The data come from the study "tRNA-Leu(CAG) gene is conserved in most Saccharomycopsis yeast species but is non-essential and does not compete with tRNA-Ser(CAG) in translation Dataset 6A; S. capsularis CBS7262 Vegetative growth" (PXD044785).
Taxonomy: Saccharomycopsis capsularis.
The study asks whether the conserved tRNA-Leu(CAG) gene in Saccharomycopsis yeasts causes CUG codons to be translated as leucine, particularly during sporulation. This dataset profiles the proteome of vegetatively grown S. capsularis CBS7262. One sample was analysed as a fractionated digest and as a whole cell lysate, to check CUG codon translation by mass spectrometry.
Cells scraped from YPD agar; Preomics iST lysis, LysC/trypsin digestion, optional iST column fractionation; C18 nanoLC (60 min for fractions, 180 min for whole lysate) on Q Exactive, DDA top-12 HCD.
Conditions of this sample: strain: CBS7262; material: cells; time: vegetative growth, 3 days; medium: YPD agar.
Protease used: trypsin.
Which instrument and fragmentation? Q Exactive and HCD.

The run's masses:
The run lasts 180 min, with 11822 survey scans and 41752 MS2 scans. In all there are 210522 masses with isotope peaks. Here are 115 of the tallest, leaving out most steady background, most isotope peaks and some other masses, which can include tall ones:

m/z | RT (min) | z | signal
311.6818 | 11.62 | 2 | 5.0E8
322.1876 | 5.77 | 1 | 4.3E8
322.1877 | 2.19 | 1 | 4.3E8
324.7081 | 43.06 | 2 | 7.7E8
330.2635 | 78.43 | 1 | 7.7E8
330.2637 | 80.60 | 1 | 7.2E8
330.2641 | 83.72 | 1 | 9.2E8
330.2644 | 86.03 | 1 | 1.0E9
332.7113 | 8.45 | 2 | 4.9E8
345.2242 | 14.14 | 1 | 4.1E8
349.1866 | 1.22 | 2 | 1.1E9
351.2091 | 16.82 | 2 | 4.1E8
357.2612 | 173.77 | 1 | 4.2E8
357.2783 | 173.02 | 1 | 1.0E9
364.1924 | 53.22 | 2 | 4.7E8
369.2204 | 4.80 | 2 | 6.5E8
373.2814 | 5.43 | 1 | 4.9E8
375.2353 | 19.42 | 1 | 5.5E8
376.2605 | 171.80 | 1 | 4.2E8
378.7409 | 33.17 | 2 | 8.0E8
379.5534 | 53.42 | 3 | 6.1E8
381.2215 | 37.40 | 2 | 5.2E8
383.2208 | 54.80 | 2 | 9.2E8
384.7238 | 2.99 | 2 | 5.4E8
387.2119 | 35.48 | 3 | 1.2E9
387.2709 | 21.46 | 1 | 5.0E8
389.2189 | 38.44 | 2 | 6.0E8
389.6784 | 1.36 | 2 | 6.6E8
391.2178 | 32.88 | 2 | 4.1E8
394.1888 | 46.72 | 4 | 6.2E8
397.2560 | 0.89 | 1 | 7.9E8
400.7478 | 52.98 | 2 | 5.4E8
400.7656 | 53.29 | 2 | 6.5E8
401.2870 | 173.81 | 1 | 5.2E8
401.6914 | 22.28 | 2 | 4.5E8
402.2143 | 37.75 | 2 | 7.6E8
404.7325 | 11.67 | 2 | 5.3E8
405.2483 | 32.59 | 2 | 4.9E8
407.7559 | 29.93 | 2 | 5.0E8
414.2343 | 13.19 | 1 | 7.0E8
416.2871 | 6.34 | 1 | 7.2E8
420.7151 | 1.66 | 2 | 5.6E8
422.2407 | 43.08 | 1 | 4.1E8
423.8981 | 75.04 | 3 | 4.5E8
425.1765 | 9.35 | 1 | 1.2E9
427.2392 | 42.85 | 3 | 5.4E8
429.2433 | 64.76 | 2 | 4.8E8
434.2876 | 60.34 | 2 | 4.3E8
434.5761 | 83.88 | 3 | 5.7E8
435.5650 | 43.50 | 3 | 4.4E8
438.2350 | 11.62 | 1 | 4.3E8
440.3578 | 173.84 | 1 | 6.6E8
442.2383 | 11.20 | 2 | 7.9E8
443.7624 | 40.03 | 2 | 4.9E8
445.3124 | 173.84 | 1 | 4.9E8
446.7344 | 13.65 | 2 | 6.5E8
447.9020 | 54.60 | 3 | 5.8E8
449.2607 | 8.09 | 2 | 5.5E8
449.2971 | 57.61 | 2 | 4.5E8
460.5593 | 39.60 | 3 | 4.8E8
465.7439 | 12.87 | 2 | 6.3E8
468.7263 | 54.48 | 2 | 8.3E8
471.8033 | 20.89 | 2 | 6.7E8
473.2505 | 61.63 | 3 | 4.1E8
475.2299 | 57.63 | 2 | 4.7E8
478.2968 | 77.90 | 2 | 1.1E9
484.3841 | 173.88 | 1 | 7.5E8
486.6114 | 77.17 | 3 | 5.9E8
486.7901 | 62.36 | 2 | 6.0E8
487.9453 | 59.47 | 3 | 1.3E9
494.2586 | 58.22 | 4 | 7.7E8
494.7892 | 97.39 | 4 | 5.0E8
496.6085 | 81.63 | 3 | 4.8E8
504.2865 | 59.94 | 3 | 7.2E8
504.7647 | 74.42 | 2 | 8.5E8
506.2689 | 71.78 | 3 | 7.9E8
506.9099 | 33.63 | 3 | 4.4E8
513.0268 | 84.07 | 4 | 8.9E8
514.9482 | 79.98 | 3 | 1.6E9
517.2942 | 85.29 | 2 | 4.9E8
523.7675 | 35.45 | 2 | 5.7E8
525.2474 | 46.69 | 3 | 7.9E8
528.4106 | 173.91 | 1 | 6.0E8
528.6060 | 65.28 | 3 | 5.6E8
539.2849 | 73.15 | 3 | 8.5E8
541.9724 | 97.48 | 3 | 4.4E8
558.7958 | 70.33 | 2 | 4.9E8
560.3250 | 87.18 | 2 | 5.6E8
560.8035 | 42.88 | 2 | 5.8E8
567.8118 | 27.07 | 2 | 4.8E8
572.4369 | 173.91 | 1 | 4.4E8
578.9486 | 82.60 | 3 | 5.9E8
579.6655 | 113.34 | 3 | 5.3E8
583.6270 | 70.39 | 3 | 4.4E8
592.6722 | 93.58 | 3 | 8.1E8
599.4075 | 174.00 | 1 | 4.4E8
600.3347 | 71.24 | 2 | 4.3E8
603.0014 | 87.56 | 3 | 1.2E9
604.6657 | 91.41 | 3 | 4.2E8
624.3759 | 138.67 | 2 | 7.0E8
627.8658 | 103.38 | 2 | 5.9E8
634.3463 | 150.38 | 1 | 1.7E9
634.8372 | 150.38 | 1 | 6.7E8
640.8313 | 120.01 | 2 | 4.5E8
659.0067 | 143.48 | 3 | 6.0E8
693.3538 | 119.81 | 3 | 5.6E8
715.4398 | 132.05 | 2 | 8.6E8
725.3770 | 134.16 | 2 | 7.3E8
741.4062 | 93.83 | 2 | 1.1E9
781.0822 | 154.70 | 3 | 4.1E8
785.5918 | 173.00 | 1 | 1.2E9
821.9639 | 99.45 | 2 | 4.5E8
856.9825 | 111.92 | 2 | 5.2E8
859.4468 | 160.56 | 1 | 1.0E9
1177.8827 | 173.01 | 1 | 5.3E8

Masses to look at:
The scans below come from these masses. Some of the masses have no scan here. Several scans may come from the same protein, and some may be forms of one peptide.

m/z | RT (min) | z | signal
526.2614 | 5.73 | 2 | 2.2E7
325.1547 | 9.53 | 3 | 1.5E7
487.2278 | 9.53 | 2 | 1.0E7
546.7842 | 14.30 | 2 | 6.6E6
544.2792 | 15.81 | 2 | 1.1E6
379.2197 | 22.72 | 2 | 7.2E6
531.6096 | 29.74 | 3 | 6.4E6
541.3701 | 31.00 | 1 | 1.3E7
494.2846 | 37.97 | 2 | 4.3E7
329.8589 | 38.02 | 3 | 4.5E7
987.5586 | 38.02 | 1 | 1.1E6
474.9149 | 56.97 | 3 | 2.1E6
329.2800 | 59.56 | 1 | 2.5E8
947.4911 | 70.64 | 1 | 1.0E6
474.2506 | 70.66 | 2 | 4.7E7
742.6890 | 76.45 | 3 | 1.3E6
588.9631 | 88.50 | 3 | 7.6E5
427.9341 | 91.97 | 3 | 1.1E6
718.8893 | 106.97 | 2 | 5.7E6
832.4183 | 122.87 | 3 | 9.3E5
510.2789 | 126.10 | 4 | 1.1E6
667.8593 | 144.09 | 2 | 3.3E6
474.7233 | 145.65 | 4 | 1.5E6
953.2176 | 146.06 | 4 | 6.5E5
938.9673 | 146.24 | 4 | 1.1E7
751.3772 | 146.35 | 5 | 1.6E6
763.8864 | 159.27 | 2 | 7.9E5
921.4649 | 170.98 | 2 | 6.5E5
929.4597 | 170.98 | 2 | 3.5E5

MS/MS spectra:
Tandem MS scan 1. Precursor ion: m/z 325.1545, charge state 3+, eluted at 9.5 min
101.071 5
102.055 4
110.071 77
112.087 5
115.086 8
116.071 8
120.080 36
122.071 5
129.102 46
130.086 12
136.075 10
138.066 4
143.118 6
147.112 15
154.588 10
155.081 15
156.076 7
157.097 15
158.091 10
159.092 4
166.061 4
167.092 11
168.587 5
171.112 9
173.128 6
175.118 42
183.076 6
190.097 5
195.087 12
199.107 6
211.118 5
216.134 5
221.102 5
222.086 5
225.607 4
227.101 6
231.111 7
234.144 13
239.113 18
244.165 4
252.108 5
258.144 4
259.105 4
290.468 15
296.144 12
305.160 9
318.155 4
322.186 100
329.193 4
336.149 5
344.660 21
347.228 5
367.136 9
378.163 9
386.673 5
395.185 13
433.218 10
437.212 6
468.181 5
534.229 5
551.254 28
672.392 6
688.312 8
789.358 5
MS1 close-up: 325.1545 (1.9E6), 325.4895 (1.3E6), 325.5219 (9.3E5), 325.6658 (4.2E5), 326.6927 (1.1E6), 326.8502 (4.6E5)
Matched peaks: 175.118 = y1 +R | 322.186 = y2 +F | 437.212 = y3 +D | 551.254 = y4 +N | 688.312 = y5 +H | 344.660 = y5^2 | 789.358 = y6 +T | 395.185 = y6^2 | 296.144 = y7^3 +P | 158.091 = y1-NH3 | 305.160 = y2-NH3 | 534.229 = y4-NH3 | 336.149 = y5-NH3^2 | 386.673 = y6-NH3^2 | 157.097 = a2 | 258.144 = a3 | 171.112 = internal PT-CO | 199.107 = internal PT | 211.118 = internal TH-CO | 221.102 = internal TH-H2O | 239.113 = internal TH | 252.108 = internal HN | 367.136 = internal HND | 468.181 = internal THND | 110.071 = immonium H | 112.087 = immonium R-NH3 | 120.080 = immonium F
Potential peptides:
  SPTHNDFR (near certain, 99%)
Source protein: low-specificity L-threonine aldolase (DASC09_050050, A0AAV5QSV1, Saccharomycopsis crataegensis)

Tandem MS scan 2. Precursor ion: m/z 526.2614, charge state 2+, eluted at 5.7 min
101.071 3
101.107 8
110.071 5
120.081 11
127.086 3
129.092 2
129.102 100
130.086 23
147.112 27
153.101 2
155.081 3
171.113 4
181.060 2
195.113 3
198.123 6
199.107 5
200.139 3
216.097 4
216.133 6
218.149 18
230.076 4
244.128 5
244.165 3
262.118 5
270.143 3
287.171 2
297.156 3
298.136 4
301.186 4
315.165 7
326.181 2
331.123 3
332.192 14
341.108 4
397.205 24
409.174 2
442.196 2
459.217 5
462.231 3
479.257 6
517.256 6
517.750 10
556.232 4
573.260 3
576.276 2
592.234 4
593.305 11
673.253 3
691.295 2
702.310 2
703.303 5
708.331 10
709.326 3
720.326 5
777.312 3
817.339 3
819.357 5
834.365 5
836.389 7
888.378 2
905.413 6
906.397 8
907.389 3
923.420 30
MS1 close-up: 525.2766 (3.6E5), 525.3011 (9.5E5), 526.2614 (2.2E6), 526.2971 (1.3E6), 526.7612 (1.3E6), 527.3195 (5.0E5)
Matched peaks: 147.112 = y1 +K | 218.149 = y2 +A | 332.192 = y3 +N | 479.257 = y4 +F | 593.305 = y5 +N | 297.156 = y5^2 | 836.389 = y7 +AD[Carbamidomethyl] | 923.420 = y8 +S | 216.133 = b2 +KS | 287.171 = b3 +A | 459.217 = b4 +D[Carbamidomethyl] | 573.260 = b5 +N | 720.326 = b6 +F | 834.365 = b7 +N | 905.413 = b8 +A | 129.102 = y1-H2O | 130.086 = y1-NH3 | 200.139 = y2-H2O | 315.165 = y3-NH3 | 462.231 = y4-NH3 | 576.276 = y5-NH3 | 819.357 = y7-NH3 | 906.397 = y8-NH3 | 198.123 = b2-H2O | 199.107 = b2-NH3 | 270.143 = b3-NH3 | 442.196 = b4-NH3 | 556.232 = b5-NH3 | 702.310 = b6-H2O | 703.303 = b6-NH3 | 817.339 = b7-NH3 | 409.174 = b7-NH3^2 | 888.378 = b8-NH3 | 101.107 = a1 | 517.256 = precursor-H2O^2 | 517.750 = precursor-NH3^2 | 262.118 = internal NF | 331.123 = internal SAD[Carbamidomethyl] | 120.081 = immonium F
Potential peptides:
  KSAD[Carbamidomethyl]NFNAK (toss-up, 60%)
Source protein: Ribosomal 60S subunit protein L30 (DASC09_031660, A0AAV5QMI7, Saccharomycopsis crataegensis), if the peptide is right

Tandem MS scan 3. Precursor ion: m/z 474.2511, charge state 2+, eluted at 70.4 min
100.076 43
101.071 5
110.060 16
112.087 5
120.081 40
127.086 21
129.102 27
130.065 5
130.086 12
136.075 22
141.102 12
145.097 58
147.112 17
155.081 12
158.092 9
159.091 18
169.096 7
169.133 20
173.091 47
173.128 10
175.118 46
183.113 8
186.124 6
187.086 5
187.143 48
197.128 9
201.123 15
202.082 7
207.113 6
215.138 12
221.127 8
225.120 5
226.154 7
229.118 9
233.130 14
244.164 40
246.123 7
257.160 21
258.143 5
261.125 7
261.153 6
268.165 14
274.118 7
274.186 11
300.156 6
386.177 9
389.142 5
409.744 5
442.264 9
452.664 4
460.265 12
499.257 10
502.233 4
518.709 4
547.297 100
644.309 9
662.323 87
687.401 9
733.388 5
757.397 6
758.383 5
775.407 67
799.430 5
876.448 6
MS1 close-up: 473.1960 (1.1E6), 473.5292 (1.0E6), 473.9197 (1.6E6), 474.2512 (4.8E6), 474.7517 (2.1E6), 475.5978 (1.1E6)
Matched peaks: 175.118 = y1 +R | 274.186 = y2 +V | 460.265 = y3 +W | 547.297 = y4 +S | 662.323 = y5 +D | 775.407 = y6 +L | 876.448 = y7 +T | 173.091 = b2 +AT | 158.092 = y1-NH3 | 257.160 = y2-NH3 | 644.309 = y5-H2O | 757.397 = y6-H2O | 758.383 = y6-NH3 | 155.081 = b2-H2O | 268.165 = b3-H2O | 145.097 = a2 | 187.143 = internal TL-CO | 197.128 = internal TL-H2O | 201.123 = internal LD-CO | 215.138 = internal TL | 229.118 = internal LD | 246.123 = internal SW-CO | 274.118 = internal SW | 389.142 = internal DSW | 112.087 = immonium R-NH3 | 159.091 = immonium W
Potential peptides:
  ATLDSWVR (near certain, 99%)
Source protein: ATP synthase subunit 4 (DASC09_008300, A0AAV5QEX5, Saccharomycopsis crataegensis)

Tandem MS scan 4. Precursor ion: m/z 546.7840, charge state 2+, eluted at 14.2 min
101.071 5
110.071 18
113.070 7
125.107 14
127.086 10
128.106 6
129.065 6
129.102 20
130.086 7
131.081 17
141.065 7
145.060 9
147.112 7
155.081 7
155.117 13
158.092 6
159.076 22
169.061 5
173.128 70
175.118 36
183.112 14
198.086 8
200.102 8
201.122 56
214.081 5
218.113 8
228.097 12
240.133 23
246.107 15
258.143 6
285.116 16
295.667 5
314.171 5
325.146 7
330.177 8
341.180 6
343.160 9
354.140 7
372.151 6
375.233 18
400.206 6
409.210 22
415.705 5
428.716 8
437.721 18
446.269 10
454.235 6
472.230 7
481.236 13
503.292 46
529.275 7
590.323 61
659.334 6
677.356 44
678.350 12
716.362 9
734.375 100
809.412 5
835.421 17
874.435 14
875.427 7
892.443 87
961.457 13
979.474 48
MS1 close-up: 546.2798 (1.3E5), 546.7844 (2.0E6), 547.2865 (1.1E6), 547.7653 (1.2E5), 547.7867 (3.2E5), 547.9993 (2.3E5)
Matched peaks: 175.118 = y1 +R | 375.233 = y3 +TV | 446.269 = y4 +A | 503.292 = y5 +G | 590.323 = y6 +S | 295.667 = y6^2 | 677.356 = y7 +S | 734.375 = y8 +G | 835.421 = y9 +T | 892.443 = y10 +G | 979.474 = y11 +S | 201.122 = b2 +LS | 258.143 = b3 +G | 158.092 = y1-NH3 | 330.177 = y7-H2O^2 | 716.362 = y8-H2O | 409.210 = y9-H2O^2 | 874.435 = y10-H2O | 437.721 = y10-H2O^2 | 961.457 = y11-H2O | 481.236 = y11-H2O^2 | 183.112 = b2-H2O | 240.133 = b3-H2O | 341.180 = b4-H2O | 173.128 = a2 | 101.071 = internal GA-CO | 129.065 = internal GA | 131.081 = internal GT-CO | 141.065 = internal GT-H2O | 145.060 = internal SG | 159.076 = internal GT | 228.097 = internal SGT-H2O | 246.107 = internal SGT
Potential peptides:
  LSGTGSSGATVR (near certain, 99%)
Source protein: phosphoglucomutase (alpha-D-glucose-1,6-bisphosphate-dependent) (DASC09_050740, A0AAV5QSN5, Saccharomycopsis crataegensis)

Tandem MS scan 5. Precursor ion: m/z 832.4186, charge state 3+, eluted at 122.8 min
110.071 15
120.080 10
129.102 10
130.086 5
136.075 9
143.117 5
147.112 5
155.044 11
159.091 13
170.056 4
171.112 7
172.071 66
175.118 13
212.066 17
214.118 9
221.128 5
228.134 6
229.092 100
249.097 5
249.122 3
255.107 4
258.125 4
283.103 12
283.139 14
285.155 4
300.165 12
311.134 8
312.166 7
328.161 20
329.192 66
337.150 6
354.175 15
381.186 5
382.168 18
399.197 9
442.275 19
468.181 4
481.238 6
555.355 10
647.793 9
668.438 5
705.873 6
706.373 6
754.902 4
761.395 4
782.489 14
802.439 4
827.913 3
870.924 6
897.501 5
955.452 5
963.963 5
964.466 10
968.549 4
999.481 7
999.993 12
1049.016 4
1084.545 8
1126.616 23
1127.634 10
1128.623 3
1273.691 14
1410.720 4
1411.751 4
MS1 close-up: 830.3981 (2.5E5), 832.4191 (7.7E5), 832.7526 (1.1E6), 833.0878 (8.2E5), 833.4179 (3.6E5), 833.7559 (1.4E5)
Matched peaks: none
Potential peptides: no reliable match

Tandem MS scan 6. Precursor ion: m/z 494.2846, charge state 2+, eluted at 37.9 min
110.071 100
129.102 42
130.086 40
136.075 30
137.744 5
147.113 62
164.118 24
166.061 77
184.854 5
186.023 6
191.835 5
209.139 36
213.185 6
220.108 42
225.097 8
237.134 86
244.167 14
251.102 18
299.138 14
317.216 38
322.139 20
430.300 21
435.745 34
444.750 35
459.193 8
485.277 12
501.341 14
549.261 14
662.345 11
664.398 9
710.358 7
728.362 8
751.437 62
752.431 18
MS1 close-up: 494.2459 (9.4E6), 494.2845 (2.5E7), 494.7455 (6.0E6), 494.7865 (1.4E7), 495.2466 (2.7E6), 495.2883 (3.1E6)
Matched peaks: 147.113 = y1 +K | 317.216 = y3 +GL | 430.300 = y4 +I | 501.341 = y5 +A | 664.398 = y6 +Y | 751.437 = y7 +S | 444.750 = y8^2 +H | 237.134 = b2 +VH | 728.362 = b7 | 129.102 = y1-H2O | 130.086 = y1-NH3 | 435.745 = y8-H2O^2 | 710.358 = b7-H2O | 209.139 = a2 | 485.277 = precursor-H2O^2 | 225.097 = internal HS | 251.102 = internal SY | 322.139 = internal SYA | 110.071 = immonium H | 136.075 = immonium Y
Potential peptides:
  VHSYAIGLK (near certain, 99%)
Source protein: asparagine synthase (glutamine-hydrolyzing) (DASC09_063260, A0AAV5QWQ5, Saccharomycopsis crataegensis)

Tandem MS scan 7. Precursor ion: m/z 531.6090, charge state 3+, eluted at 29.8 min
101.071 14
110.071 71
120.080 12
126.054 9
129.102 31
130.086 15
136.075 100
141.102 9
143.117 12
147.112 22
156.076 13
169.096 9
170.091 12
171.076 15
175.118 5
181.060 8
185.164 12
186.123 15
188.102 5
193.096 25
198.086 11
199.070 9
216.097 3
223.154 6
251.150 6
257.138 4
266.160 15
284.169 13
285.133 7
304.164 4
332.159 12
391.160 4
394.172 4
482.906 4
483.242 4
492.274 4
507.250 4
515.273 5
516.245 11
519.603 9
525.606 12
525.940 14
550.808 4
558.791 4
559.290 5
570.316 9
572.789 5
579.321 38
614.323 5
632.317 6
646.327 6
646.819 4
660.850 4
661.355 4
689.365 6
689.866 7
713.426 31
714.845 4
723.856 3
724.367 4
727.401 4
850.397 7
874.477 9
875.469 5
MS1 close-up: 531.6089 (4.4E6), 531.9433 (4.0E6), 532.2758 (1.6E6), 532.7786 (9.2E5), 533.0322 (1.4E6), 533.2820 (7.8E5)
Matched peaks: 147.112 = y1 +K | 284.169 = y2 +H | 550.808 = y9^2 | 579.321 = y10^2 +G | 660.850 = y11^2 +Y | 689.365 = y12^2 +G | 216.097 = b2 +QS | 723.856 = b13^2 | 129.102 = y1-H2O | 130.086 = y1-NH3 | 266.160 = y2-H2O | 570.316 = y10-H2O^2 | 724.367 = y13-NH3^2 | 198.086 = b2-H2O | 199.070 = b2-NH3 | 516.245 = b10-H2O^2 | 572.789 = b11-H2O^2 | 646.327 = b12-H2O^2 | 646.819 = b12-NH3^2 | 714.845 = b13-H2O^2 | 101.071 = a1 | 188.102 = a2 | 525.606 = precursor-H2O^3 | 525.940 = precursor-NH3^3 | 257.138 = internal FH-CO | 285.133 = internal FH | 110.071 = immonium H | 120.080 = immonium F | 136.075 = immonium Y | 661.355 = y11^2 13C | 689.866 = y12^2 13C
Potential peptides:
  QSGYGGQTK[Methyl]QIFHK (long shot, 35%)
Source protein: Ribosomal 60S subunit protein L42B (DASC09_056540, A0AAV5QVU4, Saccharomycopsis crataegensis), if the peptide is right

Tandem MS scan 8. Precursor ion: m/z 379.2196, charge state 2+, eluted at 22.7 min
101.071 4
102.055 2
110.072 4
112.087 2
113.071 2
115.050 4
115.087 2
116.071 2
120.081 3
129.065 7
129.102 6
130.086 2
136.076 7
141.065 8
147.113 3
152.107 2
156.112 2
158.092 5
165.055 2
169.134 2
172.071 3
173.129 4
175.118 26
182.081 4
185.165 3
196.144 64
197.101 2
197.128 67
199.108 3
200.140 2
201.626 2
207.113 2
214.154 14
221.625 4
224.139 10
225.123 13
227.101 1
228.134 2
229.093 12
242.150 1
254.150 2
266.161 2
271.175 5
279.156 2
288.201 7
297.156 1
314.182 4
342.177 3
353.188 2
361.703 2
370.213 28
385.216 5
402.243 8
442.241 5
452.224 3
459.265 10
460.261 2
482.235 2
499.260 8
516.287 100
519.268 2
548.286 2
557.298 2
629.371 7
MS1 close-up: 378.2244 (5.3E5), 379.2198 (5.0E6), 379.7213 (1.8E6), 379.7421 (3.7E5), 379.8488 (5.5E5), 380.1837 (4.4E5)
Matched peaks: 175.118 = y1 +R | 288.201 = y2 +L | 402.243 = y3 +N | 459.265 = y4 +G | 516.287 = y5 +G | 629.371 = y6 +L | 242.150 = b2 +QL | 158.092 = y1-NH3 | 385.216 = y3-NH3 | 442.241 = y4-NH3 | 221.625 = y4-NH3^2 | 499.260 = y5-NH3 | 224.139 = b2-H2O | 225.123 = b2-NH3 | 452.224 = b5-H2O | 101.071 = a1 | 214.154 = a2 | 271.175 = a3 | 370.213 = precursor-H2O^2 | 115.050 = internal GG | 172.071 = internal GN | 200.140 = internal NL-CO | 228.134 = internal NL | 229.093 = internal GGN | 342.177 = internal LGGN | 112.087 = immonium R-NH3
Potential peptides:
  QLGGNLR (near certain, 99%)
Source protein: low-specificity L-threonine aldolase (DASC09_050050, A0AAV5QSV1, Saccharomycopsis crataegensis)

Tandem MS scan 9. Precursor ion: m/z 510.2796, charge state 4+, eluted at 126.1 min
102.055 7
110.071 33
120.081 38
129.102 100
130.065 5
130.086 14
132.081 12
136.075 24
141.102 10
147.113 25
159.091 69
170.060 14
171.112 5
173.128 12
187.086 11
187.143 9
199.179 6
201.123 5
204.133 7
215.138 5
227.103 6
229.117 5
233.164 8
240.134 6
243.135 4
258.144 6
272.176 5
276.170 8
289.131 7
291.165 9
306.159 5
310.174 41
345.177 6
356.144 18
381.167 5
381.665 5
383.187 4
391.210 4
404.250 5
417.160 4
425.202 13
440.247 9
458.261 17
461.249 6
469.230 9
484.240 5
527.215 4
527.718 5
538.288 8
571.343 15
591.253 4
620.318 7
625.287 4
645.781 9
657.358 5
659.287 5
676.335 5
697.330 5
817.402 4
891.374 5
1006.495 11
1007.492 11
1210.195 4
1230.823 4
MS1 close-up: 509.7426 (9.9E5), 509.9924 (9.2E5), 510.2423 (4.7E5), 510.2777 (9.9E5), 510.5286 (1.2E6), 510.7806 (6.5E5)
Matched peaks: none
Potential peptides: unassigned

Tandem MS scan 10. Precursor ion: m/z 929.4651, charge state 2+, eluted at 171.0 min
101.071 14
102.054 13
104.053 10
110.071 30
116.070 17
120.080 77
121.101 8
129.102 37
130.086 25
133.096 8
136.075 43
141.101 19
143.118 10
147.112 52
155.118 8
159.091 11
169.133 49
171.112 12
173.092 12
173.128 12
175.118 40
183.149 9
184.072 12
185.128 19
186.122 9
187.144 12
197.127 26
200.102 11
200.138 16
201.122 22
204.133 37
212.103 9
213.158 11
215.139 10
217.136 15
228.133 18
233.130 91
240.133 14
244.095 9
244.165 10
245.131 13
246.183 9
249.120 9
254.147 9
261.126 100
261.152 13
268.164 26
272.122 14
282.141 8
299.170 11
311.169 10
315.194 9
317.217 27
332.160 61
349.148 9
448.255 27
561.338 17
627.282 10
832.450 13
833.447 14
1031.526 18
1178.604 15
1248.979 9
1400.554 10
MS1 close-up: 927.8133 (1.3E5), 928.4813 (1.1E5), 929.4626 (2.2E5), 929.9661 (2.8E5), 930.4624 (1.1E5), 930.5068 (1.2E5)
Matched peaks: 147.112 = y1 +K | 204.133 = y2 +G | 317.217 = y3 +L | 448.255 = y4 +M | 561.338 = y5 +L | 832.450 = y8 +AEA | 1178.604 = y11 +FAQ | 261.126 = b2 +M[Oxidation]L | 332.160 = b3 +A | 129.102 = y1-H2O | 130.086 = y1-NH3 | 186.122 = y2-H2O | 197.127 = b2-CH4SO | 268.164 = b3-CH4SO | 233.130 = a2 | 143.118 = internal LG-CO | 171.112 = internal LG | 185.128 = internal LA | 200.102 = internal AQ | 217.136 = internal LM-CO | 245.131 = internal LM | 272.122 = internal AEA | 349.148 = internal SNF | 101.071 = immonium Q | 102.054 = immonium E | 104.053 = immonium M | 120.080 = immonium F | 833.447 = y8 13C
Potential peptides:
  M[Oxidation]LASNFFAQAEALMLGK (near certain, 99%)
Source protein: Glucose-6-phosphate isomerase (DASC09_046100, A0AAV5QQR8, Saccharomycopsis crataegensis)

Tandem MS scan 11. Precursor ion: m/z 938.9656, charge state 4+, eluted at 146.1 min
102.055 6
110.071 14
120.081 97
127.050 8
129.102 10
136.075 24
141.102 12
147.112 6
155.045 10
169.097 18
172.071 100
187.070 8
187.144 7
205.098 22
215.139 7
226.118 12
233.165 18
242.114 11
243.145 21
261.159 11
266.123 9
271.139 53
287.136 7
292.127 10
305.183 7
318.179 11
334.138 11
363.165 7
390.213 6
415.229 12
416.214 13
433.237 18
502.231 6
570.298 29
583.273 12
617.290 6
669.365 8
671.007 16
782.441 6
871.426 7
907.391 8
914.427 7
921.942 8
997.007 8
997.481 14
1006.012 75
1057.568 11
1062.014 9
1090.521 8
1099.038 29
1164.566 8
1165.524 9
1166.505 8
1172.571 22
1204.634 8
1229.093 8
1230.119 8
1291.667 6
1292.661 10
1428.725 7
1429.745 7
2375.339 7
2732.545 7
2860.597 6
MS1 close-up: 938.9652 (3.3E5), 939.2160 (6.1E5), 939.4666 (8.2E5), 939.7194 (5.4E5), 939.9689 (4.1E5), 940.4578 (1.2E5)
Matched peaks: 147.112 = y1 +K | 305.183 = y3 +GT | 433.237 = y4 +Q | 570.298 = y5 +H | 669.365 = y6 +V | 782.441 = y7 +L | 1057.568 = y9 +FQ | 1204.634 = y10 +F | 1291.667 = y11 +S | 1428.725 = y12 +H | 871.426 = y15^2 +NAQ | 1006.012 = y18^2 +PAT | 671.007 = y18^3 | 1099.038 = y20^2 +GE | 1172.571 = y21^2 +F | 172.071 = b2 +GN | 271.139 = b3 +V | 129.102 = y1-H2O | 415.229 = y4-H2O | 416.214 = y4-NH3 | 997.007 = y18-H2O^2 | 997.481 = y18-NH3^2 | 1062.014 = y19-NH3^2 | 1090.521 = y20-NH3^2 | 155.045 = b2-NH3 | 502.231 = b5-NH3 | 907.391 = b8-NH3 | 1165.524 = b11-H2O | 1166.505 = b11-NH3 | 243.145 = a3 | 141.102 = internal PA-CO | 169.097 = internal PA | 187.070 = internal GE | 187.144 = internal TI-CO | 205.098 = internal FG | 215.139 = internal TI | 233.165 = internal LF-CO | 261.159 = internal LF | 266.123 = internal QH | 287.136 = internal QTG | 292.127 = internal YQ | 318.179 = internal LFG | 334.138 = internal FGE | 363.165 = internal FTN | 102.055 = immonium E | 110.071 = immonium H | 120.081 = immonium F | 136.075 = immonium Y
Potential peptides:
  GNVFTNYQTGTILFGEPATNAQHSFFQLVHQGTK (very likely, 90%)
Source protein: Glucose-6-phosphate isomerase (DASC09_046100, A0AAV5QQR8, Saccharomycopsis crataegensis)

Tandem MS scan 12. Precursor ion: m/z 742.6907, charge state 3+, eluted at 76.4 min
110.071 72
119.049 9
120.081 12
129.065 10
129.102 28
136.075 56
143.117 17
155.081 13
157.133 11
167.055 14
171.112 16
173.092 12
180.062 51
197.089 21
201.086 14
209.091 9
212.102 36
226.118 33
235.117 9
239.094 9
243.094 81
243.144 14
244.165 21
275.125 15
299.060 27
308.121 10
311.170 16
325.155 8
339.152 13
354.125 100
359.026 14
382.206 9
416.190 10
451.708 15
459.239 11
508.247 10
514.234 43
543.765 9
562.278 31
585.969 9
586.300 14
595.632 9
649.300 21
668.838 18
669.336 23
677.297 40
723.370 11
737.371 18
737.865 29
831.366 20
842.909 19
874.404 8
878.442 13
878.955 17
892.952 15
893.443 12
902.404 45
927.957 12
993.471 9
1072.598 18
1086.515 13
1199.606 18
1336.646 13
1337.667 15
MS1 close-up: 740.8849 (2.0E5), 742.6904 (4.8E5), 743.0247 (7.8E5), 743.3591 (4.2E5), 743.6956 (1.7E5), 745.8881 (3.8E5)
Matched peaks: none
Potential peptides: no reliable match

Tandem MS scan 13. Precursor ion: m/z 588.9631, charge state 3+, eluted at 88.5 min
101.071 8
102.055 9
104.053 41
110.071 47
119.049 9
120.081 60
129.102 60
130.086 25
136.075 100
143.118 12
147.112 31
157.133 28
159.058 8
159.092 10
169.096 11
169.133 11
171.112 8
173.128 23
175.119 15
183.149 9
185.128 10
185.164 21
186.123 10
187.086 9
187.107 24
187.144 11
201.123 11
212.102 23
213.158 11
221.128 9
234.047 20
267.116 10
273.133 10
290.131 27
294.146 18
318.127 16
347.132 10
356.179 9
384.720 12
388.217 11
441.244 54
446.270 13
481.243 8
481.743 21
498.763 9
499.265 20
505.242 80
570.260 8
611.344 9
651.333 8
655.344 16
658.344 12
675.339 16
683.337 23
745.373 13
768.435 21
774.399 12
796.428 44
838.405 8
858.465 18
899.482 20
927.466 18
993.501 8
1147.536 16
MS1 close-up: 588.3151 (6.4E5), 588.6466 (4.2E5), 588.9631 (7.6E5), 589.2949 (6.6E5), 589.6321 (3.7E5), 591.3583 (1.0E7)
Matched peaks: 147.112 = y1 +K | 294.146 = y2 +M[Oxidation] | 505.242 = y4 +PN | 675.339 = y6 +GI | 838.405 = y7 +Y | 655.344 = y12^2 | 570.260 = b6 | 683.337 = b7 +L | 796.428 = b8 +L | 927.466 = b9 +M | 1147.536 = b11 +YG | 129.102 = y1-H2O | 130.086 = y1-NH3 | 441.244 = y4-CH4SO | 611.344 = y6-CH4SO | 768.435 = a8 | 212.102 = internal PGG | 104.053 = immonium M | 136.075 = immonium Y
Potential peptides:
  SDRPGGLLMYGIPNM[Oxidation]K (near certain, 99%)
Source protein: Glutamate synthase [NADH] (DASC09_052970, A0AAV5QU99, Saccharomycopsis crataegensis)

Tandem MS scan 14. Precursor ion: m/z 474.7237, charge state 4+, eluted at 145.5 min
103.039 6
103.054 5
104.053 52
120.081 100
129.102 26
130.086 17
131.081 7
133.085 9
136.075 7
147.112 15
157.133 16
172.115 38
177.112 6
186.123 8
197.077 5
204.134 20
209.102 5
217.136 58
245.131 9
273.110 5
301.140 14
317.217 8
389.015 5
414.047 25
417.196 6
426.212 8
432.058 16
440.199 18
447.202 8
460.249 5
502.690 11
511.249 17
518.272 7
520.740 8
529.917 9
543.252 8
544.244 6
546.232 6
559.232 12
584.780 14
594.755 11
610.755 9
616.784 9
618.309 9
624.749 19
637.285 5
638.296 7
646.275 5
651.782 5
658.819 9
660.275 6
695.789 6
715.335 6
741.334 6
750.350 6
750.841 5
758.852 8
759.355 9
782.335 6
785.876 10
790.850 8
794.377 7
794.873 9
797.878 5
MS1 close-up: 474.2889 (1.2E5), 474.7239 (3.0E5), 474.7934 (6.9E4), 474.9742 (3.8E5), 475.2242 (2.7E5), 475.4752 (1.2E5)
Matched peaks: 147.112 = y1 +K | 204.134 = y2 +G | 317.217 = y3 +L | 543.252 = y10^2 | 616.784 = y11^2 +F | 790.850 = y14^2 +SNF | 245.131 = b2 +ML | 129.102 = y1-H2O | 130.086 = y1-NH3 | 186.123 = y2-H2O | 511.249 = y10-CH4SO^2 | 758.852 = y14-CH4SO^2 | 782.335 = y14-NH3^2 | 217.136 = a2 | 104.053 = immonium M | 120.081 = immonium F | 759.355 = y14-CH4SO^2 13C
Potential peptides:
  MLASNFFAQAEALM[Oxidation]LGK with a calcium ion in place of two protons (+37.947 Da) (unlocalised) (toss-up, 40%)
Source protein: Glucose-6-phosphate isomerase (DASC09_046100, A0AAV5QQR8, Saccharomycopsis crataegensis), if the peptide is right

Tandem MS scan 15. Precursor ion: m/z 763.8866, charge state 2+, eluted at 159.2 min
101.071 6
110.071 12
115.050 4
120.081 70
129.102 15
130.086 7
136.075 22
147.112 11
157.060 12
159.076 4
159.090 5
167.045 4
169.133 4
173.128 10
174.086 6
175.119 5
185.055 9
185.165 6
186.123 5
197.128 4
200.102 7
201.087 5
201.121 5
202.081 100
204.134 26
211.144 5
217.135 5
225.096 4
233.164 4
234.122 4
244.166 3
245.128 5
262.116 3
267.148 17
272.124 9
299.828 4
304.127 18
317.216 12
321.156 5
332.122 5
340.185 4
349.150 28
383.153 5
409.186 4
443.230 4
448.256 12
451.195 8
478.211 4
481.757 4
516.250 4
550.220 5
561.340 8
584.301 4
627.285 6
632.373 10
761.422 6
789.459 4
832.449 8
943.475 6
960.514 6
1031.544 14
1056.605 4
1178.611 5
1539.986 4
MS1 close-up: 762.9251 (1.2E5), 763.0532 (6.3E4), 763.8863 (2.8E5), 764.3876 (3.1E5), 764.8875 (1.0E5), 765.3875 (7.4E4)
Relative to scan 10, the neutral mass is about 331.16 Da lighter. The peaks in common include that scan's y1, y2, y3, y4, y5, y8 and y11.
Matched peaks: 147.112 = y1 +K | 204.134 = y2 +G | 317.216 = y3 +L | 448.256 = y4 +M | 561.340 = y5 +L | 632.373 = y6 +A | 761.422 = y7 +E | 832.449 = y8 +A | 960.514 = y9 +Q | 1031.544 = y10 +A | 1178.611 = y11 +F | 202.081 = b2 +SN | 349.150 = b3 +F | 129.102 = y1-H2O | 130.086 = y1-NH3 | 186.123 = y2-H2O | 943.475 = y9-NH3 | 185.055 = b2-NH3 | 332.122 = b3-NH3 | 478.211 = b4-H2O | 550.220 = b5-NH3 | 174.086 = a2 | 321.156 = a3 | 200.102 = internal AQ | 201.087 = internal AE | 217.135 = internal LM-CO | 234.122 = internal NF-CO | 245.128 = internal LM | 262.116 = internal NF | 272.124 = internal AEA | 409.186 = internal NFF | 101.071 = immonium Q | 120.081 = immonium F
Potential peptides:
  SNFFAQAEALMLGK (near certain, 99%)
Source protein: Glucose-6-phosphate isomerase (DASC09_046100, A0AAV5QQR8, Saccharomycopsis crataegensis)

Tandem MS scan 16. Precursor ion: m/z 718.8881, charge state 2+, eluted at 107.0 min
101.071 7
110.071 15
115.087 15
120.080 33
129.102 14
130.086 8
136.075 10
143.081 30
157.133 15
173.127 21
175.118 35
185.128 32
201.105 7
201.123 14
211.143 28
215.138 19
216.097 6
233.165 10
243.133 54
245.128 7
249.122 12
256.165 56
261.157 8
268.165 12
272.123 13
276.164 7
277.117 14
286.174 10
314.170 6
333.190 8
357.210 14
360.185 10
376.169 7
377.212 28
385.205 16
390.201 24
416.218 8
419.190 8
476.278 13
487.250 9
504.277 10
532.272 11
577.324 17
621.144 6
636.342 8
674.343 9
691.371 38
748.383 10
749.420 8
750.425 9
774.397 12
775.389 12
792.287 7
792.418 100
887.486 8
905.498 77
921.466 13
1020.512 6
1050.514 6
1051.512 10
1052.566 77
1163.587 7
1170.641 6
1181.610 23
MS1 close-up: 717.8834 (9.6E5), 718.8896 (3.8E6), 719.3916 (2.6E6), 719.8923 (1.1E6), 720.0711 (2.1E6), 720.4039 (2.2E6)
Matched peaks: 175.118 = y1 +R | 276.164 = y2 +T | 377.212 = y3 +T | 476.278 = y4 +V | 577.324 = y5 +T | 691.371 = y6 +N | 792.418 = y7 +T | 905.498 = y8 +L | 1052.566 = y9 +F | 1181.610 = y10 +E | 143.081 = b2 +AA | 256.165 = b3 +L | 385.205 = b4 +E | 532.272 = b5 +F | 360.185 = y3-NH3 | 674.343 = y6-NH3 | 774.397 = y7-H2O | 775.389 = y7-NH3 | 887.486 = y8-H2O | 1163.587 = y10-H2O | 115.087 = a2 | 357.210 = a4 | 504.277 = a5 | 157.133 = internal AL-CO | 173.127 = internal TV-CO | 185.128 = internal AL | 201.123 = internal TV | 215.138 = internal LT | 216.097 = internal TN | 233.165 = internal FL-CO | 243.133 = internal LE | 249.122 = internal EF-CO | 261.157 = internal FL | 277.117 = internal EF | 314.170 = internal ALE | 390.201 = internal LEF | 120.080 = immonium F
Potential peptides:
  AALEFLTNTVTTR (near certain, 99%)
Source protein: Trans-hexaprenyltranstransferase (DASC09_038330, A0AAV5QQS8, Saccharomycopsis crataegensis)

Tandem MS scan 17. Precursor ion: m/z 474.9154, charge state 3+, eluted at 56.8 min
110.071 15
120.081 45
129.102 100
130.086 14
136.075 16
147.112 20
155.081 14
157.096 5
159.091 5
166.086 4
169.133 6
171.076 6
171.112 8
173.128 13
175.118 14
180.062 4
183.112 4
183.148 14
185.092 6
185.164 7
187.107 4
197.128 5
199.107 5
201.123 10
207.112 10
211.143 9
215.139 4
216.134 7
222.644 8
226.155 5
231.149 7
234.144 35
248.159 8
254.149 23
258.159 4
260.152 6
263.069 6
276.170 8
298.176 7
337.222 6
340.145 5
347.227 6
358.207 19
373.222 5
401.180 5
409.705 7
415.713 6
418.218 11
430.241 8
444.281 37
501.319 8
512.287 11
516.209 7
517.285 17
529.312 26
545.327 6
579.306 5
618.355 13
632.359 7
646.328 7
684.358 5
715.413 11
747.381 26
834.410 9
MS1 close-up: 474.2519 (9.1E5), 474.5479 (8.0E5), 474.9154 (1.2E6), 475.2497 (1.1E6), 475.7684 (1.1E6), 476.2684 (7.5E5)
Matched peaks: 147.112 = y1 +K | 234.144 = y2 +S | 347.227 = y3 +L | 444.281 = y4 +P | 222.644 = y4^2 | 545.327 = y5 +T | 632.359 = y6 +S | 747.381 = y7 +D | 276.170 = b2 +KF | 373.222 = b3 +P | 430.241 = b4 +G | 529.312 = b5 +V | 129.102 = y1-H2O | 130.086 = y1-NH3 | 216.134 = y2-H2O | 258.159 = b2-H2O | 207.112 = b4-NH3^2 | 512.287 = b5-NH3 | 501.319 = a5 | 254.149 = internal PGV | 298.176 = internal PLS | 516.209 = internal PGVM[Oxidation]D | 120.081 = immonium F
Potential peptides:
  KFPGVM[Oxidation]DSTPLSK (near certain, 99%)
Source protein: Velvet domain-containing protein (DASC09_046630, A0AAV5QQY9, Saccharomycopsis crataegensis)

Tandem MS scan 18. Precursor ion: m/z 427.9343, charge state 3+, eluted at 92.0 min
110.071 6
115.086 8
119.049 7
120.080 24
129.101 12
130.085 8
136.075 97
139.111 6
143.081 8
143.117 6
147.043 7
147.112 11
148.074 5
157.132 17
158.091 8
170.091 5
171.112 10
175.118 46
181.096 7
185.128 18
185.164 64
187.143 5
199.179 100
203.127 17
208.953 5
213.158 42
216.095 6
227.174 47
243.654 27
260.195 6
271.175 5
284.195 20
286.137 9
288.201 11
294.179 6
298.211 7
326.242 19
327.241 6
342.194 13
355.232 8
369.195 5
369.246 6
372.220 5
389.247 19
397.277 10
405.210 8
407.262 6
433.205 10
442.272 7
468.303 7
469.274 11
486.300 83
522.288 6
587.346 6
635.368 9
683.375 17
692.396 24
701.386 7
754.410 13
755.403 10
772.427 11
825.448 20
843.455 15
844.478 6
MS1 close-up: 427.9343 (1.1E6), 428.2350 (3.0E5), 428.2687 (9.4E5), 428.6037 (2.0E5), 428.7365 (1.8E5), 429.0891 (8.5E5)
Matched peaks: 175.118 = y1 +R | 288.201 = y2 +L | 389.247 = y3 +T | 486.300 = y4 +P | 243.654 = y4^2 | 587.346 = y5 +T | 294.179 = y5^2 | 701.386 = y6 +N | 772.427 = y7 +A | 843.455 = y8 +A | 227.174 = b2 +LI | 326.242 = b3 +V | 158.091 = y1-NH3 | 271.175 = y2-NH3 | 372.220 = y3-NH3 | 469.274 = y4-NH3 | 683.375 = y6-H2O | 342.194 = y6-H2O^2 | 754.410 = y7-H2O | 755.403 = y7-NH3 | 825.448 = y8-H2O | 199.179 = a2 | 115.086 = internal AA-CO | 143.081 = internal AA | 157.132 = internal LA-CO | 185.128 = internal LA | 185.164 = internal IV-CO | 213.158 = internal IV | 216.095 = internal NT | 284.195 = internal VLA | 355.232 = internal VLAA | 397.277 = internal IVLA
Potential peptides:
  LIVLAANTPTLR (near certain, 99%)
Source protein: Ribosomal 60S subunit protein L30 (DASC09_031660, A0AAV5QMI7, Saccharomycopsis crataegensis)

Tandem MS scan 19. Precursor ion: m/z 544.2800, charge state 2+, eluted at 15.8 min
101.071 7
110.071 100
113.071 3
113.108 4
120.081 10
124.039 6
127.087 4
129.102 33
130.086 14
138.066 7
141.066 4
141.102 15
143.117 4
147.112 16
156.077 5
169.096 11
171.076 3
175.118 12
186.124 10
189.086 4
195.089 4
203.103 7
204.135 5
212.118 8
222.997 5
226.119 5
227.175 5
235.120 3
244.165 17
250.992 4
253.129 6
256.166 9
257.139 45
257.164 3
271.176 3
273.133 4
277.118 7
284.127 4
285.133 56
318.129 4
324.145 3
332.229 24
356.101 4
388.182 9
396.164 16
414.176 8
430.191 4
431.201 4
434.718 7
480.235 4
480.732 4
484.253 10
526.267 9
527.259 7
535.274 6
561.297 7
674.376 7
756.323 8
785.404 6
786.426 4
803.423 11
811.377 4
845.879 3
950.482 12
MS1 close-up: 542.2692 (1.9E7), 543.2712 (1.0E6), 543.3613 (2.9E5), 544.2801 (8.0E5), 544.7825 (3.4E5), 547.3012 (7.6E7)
Matched peaks: 147.112 = y1 +K | 332.229 = y2 +K[Carbamidomethyl] | 561.297 = y5 +GGD | 674.376 = y6 +L | 803.423 = y7 +E | 950.482 = y8 +F | 285.133 = b2 +HF | 414.176 = b3 +E | 527.259 = b4 +L | 756.323 = b7 +GGD | 129.102 = y1-H2O | 130.086 = y1-NH3 | 785.404 = y7-H2O | 396.164 = b3-H2O | 257.139 = a2 | 535.274 = precursor-H2O^2 | 277.118 = internal FE | 110.071 = immonium H | 120.081 = immonium F
Potential peptides:
  HFELGGDK[Carbamidomethyl]K (likely, 75%)
Source protein: Ribosomal 60S subunit protein L42B (DASC09_056540, A0AAV5QVU4, Saccharomycopsis crataegensis), if the peptide is right

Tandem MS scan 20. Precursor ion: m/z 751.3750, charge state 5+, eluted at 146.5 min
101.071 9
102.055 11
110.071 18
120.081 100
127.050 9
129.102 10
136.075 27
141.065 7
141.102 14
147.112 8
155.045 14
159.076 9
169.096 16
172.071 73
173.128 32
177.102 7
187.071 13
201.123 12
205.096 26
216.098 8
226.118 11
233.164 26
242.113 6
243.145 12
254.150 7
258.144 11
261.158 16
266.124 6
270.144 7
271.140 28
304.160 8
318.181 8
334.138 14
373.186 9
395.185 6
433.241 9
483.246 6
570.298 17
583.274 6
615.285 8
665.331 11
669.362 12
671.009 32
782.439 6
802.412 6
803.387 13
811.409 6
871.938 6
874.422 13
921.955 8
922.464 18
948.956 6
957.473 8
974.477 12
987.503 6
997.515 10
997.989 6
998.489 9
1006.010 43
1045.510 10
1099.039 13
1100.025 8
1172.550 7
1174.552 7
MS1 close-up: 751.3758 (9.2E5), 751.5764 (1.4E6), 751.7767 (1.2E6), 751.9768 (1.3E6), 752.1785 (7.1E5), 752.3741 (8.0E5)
Same neutral mass as scan 11, at another charge and at about the same time. Recurring here: scan 11's y1, y4, y5, y6, y7, y18^2, y18^3 and y20^2.
Matched peaks: 147.112 = y1 +K | 433.241 = y4 +QGT | 570.298 = y5 +H | 669.362 = y6 +V | 782.439 = y7 +L | 921.955 = y16^2 | 957.473 = y17^2 +A | 1006.010 = y18^2 +P | 671.009 = y18^3 | 1099.039 = y20^2 +GE | 172.071 = b2 +GN | 271.140 = b3 +V | 129.102 = y1-H2O | 948.956 = y17-NH3^2 | 155.045 = b2-NH3 | 615.285 = b6-H2O | 243.145 = a3 | 141.065 = internal TG-H2O | 141.102 = internal PA-CO | 159.076 = internal TG | 169.096 = internal PA | 177.102 = internal FG-CO | 187.071 = internal GE | 205.096 = internal FG | 216.098 = internal TN | 233.164 = internal LF-CO | 261.158 = internal LF | 266.124 = internal QH | 270.144 = internal PAT | 318.181 = internal LFG | 334.138 = internal FGE | 101.071 = immonium Q | 102.055 = immonium E | 110.071 = immonium H | 120.081 = immonium F | 136.075 = immonium Y
Potential peptides:
  GNVFTNYQTGTILFGEPATNAQHSFFQLVHQGTK (very likely, 90%)
Source protein: Glucose-6-phosphate isomerase (DASC09_046100, A0AAV5QQR8, Saccharomycopsis crataegensis)

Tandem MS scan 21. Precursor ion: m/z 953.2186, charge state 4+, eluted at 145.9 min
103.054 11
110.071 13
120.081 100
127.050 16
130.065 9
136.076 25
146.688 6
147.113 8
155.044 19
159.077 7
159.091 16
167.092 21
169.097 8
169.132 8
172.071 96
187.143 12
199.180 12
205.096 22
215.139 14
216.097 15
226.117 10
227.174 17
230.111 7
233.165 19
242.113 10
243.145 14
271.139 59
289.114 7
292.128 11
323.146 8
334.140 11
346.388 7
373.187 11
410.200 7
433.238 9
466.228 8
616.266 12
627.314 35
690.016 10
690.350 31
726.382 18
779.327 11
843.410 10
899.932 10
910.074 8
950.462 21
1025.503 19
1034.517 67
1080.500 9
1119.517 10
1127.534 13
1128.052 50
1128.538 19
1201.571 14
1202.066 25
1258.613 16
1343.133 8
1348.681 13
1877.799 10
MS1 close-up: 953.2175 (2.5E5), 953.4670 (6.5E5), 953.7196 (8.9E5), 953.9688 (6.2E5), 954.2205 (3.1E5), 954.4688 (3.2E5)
Matched peaks: 147.113 = y1 +K | 433.238 = y4 +QGT | 627.314 = y5 +H[Carbamidomethyl] | 726.382 = y6 +V | 1348.681 = y11 | 899.932 = y15^2 | 950.462 = y16^2 +T | 1034.517 = y18^2 +PA | 690.016 = y18^3 | 1127.534 = y20^2 +GE | 172.071 = b2 +GN | 271.139 = b3 +V | 1025.503 = y18-H2O^2 | 155.044 = b2-NH3 | 616.266 = b6-NH3 | 779.327 = b7-NH3 | 243.145 = a3 | 159.077 = internal TG | 169.097 = internal PA | 187.143 = internal TI-CO | 199.180 = internal IL-CO | 205.096 = internal FG | 215.139 = internal TI | 216.097 = internal TN | 227.174 = internal IL | 230.111 = internal QT | 292.128 = internal YQ | 323.146 = internal H[Carbamidomethyl]Q | 334.140 = internal FGE | 110.071 = immonium H | 120.081 = immonium F | 136.076 = immonium Y
Potential peptides:
  GNVFTNYQTGTILFGEPATNAQHSFFQLVH[Carbamidomethyl]QGTK (toss-up, 40%)
Source protein: Glucose-6-phosphate isomerase (DASC09_046100, A0AAV5QQR8, Saccharomycopsis crataegensis), if the peptide is right

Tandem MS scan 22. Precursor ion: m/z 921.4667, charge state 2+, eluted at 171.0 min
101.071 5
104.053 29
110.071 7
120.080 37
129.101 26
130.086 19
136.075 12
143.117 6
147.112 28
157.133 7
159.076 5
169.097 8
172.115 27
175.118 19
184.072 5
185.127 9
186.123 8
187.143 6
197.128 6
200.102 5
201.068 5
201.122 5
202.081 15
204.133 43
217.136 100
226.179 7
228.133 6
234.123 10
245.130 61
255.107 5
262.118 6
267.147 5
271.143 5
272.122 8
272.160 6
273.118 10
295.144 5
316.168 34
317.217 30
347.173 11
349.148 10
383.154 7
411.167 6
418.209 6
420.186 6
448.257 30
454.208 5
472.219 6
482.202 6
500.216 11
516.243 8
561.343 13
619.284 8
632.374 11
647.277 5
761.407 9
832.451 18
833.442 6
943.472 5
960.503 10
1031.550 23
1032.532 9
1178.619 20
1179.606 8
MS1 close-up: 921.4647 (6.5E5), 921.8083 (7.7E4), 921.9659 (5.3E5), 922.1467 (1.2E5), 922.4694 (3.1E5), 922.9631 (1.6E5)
Relative to scan 10, this peptide measures about 16.00 Da lighter. Recurring here: scan 10's y1, y2, y3, y4, y5, y8 and y11. Shifted by that mass: scan 10's b2 to 245.130, b3 to 316.168.
Matched peaks: 147.112 = y1 +K | 204.133 = y2 +G | 317.217 = y3 +L | 448.257 = y4 +M | 561.343 = y5 +L | 632.374 = y6 +A | 761.407 = y7 +E | 832.451 = y8 +A | 960.503 = y9 +Q | 1031.550 = y10 +A | 1178.619 = y11 +F | 245.130 = b2 +ML | 316.168 = b3 +A | 129.101 = y1-H2O | 130.086 = y1-NH3 | 186.123 = y2-H2O | 500.216 = b5-NH3 | 647.277 = b6-NH3 | 217.136 = a2 | 157.133 = internal LA-CO | 159.076 = internal AS | 184.072 = internal SN-H2O | 185.127 = internal LA | 200.102 = internal AQ | 202.081 = internal SN | 234.123 = internal NF-CO | 255.107 = internal ASN-H2O | 262.118 = internal NF | 267.147 = internal FF-CO | 272.122 = internal AEA | 272.160 = internal LAS | 273.118 = internal ASN | 295.144 = internal FF | 349.148 = internal SNF | 418.209 = internal FAQA | 420.186 = internal ASNF | 101.071 = immonium Q | 104.053 = immonium M | 120.080 = immonium F
Potential peptides:
  MLASNFFAQAEALMLGK (near certain, 99%)
Source protein: Glucose-6-phosphate isomerase (DASC09_046100, A0AAV5QQR8, Saccharomycopsis crataegensis)

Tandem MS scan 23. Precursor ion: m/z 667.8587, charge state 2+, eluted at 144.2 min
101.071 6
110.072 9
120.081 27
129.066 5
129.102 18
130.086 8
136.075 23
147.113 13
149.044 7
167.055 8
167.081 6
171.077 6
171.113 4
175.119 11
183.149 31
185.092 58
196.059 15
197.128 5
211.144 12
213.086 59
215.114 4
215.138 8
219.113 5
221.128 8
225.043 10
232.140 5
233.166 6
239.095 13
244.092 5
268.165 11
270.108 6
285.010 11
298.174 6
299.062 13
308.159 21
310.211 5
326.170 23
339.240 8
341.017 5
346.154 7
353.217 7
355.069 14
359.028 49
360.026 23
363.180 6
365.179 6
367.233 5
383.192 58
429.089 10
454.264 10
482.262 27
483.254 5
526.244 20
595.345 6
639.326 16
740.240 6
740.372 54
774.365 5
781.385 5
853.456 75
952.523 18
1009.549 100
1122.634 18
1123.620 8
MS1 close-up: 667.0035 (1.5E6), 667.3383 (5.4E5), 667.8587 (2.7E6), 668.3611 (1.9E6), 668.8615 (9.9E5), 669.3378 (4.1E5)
Matched peaks: 175.119 = y1 +R | 232.140 = y2 +G | 363.180 = y3 +M | 526.244 = y4 +Y | 639.326 = y5 +L | 740.372 = y6 +T | 853.456 = y7 +I | 952.523 = y8 +V | 1009.549 = y9 +G | 1122.634 = y10 +I | 213.086 = b2 +DP | 326.170 = b3 +I | 383.192 = b4 +G | 482.262 = b5 +V | 595.345 = b6 +I | 215.114 = y2-NH3 | 346.154 = y3-NH3 | 308.159 = b3-H2O | 365.179 = b4-H2O | 185.092 = a2 | 298.174 = a3 | 454.264 = a5 | 171.113 = internal IG | 183.149 = internal PI-CO | 197.128 = internal IT-H2O | 211.144 = internal PI | 215.138 = internal IT | 268.165 = internal PIG | 367.233 = internal PIGV | 136.075 = immonium Y
Potential peptides:
  DPIGVITLYMGR (near certain, 99%)
Source protein: asparagine synthase (glutamine-hydrolyzing) (DASC09_063260, A0AAV5QWQ5, Saccharomycopsis crataegensis)

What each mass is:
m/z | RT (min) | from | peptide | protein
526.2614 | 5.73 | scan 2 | KSAD[Carbamidomethyl]NFNAK (uncertain) | Ribosomal 60S subunit protein L30 (A0AAV5QMI7), if the peptide is right
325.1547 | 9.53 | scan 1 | SPTHNDFR | low-specificity L-threonine aldolase (A0AAV5QSV1)
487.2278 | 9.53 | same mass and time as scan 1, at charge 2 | SPTHNDFR | low-specificity L-threonine aldolase (A0AAV5QSV1)
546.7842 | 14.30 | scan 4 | LSGTGSSGATVR | phosphoglucomutase (alpha-D-glucose-1,6-bisphosphate-dependent) (A0AAV5QSN5)
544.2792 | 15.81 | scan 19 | HFELGGDK[Carbamidomethyl]K (uncertain) | Ribosomal 60S subunit protein L42B (A0AAV5QVU4), if the peptide is right
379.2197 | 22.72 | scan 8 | QLGGNLR | low-specificity L-threonine aldolase (A0AAV5QSV1)
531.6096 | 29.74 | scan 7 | QSGYGGQTK[Methyl]QIFHK (only a guess) | Ribosomal 60S subunit protein L42B (A0AAV5QVU4), if the peptide is right
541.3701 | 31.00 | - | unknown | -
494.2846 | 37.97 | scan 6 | VHSYAIGLK | asparagine synthase (glutamine-hydrolyzing) (A0AAV5QWQ5)
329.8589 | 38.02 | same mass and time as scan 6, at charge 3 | VHSYAIGLK | asparagine synthase (glutamine-hydrolyzing) (A0AAV5QWQ5)
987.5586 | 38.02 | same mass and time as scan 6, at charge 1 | VHSYAIGLK | asparagine synthase (glutamine-hydrolyzing) (A0AAV5QWQ5)
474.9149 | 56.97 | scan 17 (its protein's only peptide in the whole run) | KFPGVM[Oxidation]DSTPLSK | Velvet domain-containing protein (A0AAV5QQY9) (rests on one peptide)
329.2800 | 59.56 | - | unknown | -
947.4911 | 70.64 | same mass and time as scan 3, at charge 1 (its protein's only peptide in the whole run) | ATLDSWVR | ATP synthase subunit 4 (A0AAV5QEX5) (rests on one peptide)
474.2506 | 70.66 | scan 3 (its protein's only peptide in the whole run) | ATLDSWVR | ATP synthase subunit 4 (A0AAV5QEX5) (rests on one peptide)
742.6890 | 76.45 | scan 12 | unknown | -
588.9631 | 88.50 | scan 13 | SDRPGGLLMYGIPNM[Oxidation]K | Glutamate synthase [NADH] (A0AAV5QU99)
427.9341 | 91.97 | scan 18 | LIVLAANTPTLR | Ribosomal 60S subunit protein L30 (A0AAV5QMI7)
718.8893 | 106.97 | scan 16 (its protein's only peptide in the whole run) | AALEFLTNTVTTR | Trans-hexaprenyltranstransferase (A0AAV5QQS8) (rests on one peptide)
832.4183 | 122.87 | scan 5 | unknown | -
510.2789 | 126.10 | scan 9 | unknown | -
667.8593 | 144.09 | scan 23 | DPIGVITLYMGR | asparagine synthase (glutamine-hydrolyzing) (A0AAV5QWQ5)
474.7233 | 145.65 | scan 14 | MLASNFFAQAEALM[Oxidation]LGK, carrying a calcium ion in place of two protons (+37.947 Da) at an undetermined site (only a guess) | Glucose-6-phosphate isomerase (A0AAV5QQR8), if the peptide is right
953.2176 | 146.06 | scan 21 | GNVFTNYQTGTILFGEPATNAQHSFFQLVH[Carbamidomethyl]QGTK (only a guess) | Glucose-6-phosphate isomerase (A0AAV5QQR8), if the peptide is right
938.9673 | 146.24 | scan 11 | GNVFTNYQTGTILFGEPATNAQHSFFQLVHQGTK | Glucose-6-phosphate isomerase (A0AAV5QQR8)
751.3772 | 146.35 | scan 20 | GNVFTNYQTGTILFGEPATNAQHSFFQLVHQGTK | Glucose-6-phosphate isomerase (A0AAV5QQR8)
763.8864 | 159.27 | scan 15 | SNFFAQAEALMLGK | Glucose-6-phosphate isomerase (A0AAV5QQR8)
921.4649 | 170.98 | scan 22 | MLASNFFAQAEALMLGK | Glucose-6-phosphate isomerase (A0AAV5QQR8)
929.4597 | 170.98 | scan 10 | M[Oxidation]LASNFFAQAEALMLGK | Glucose-6-phosphate isomerase (A0AAV5QQR8)

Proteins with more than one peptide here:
- Scans 1 and 8: 2 peptides of low-specificity L-threonine aldolase (DASC09_050050, A0AAV5QSV1, Saccharomycopsis crataegensis). These scans cover residues 8-15 and 235-241 of its 347 residues.
- Scans 6 and 23: 2 peptides of asparagine synthase (glutamine-hydrolyzing) (DASC09_063260, A0AAV5QWQ5, Saccharomycopsis crataegensis). These scans cover residues 137-148 and 280-288 of its 568 residues.
- Scans 10, 11, 15, 20 and 22: 3 peptides of Glucose-6-phosphate isomerase (DASC09_046100, A0AAV5QQR8, Saccharomycopsis crataegensis). These scans cover residues 377-410 and 434-450 of its 558 residues. Scans 14 and 21 may belong here too.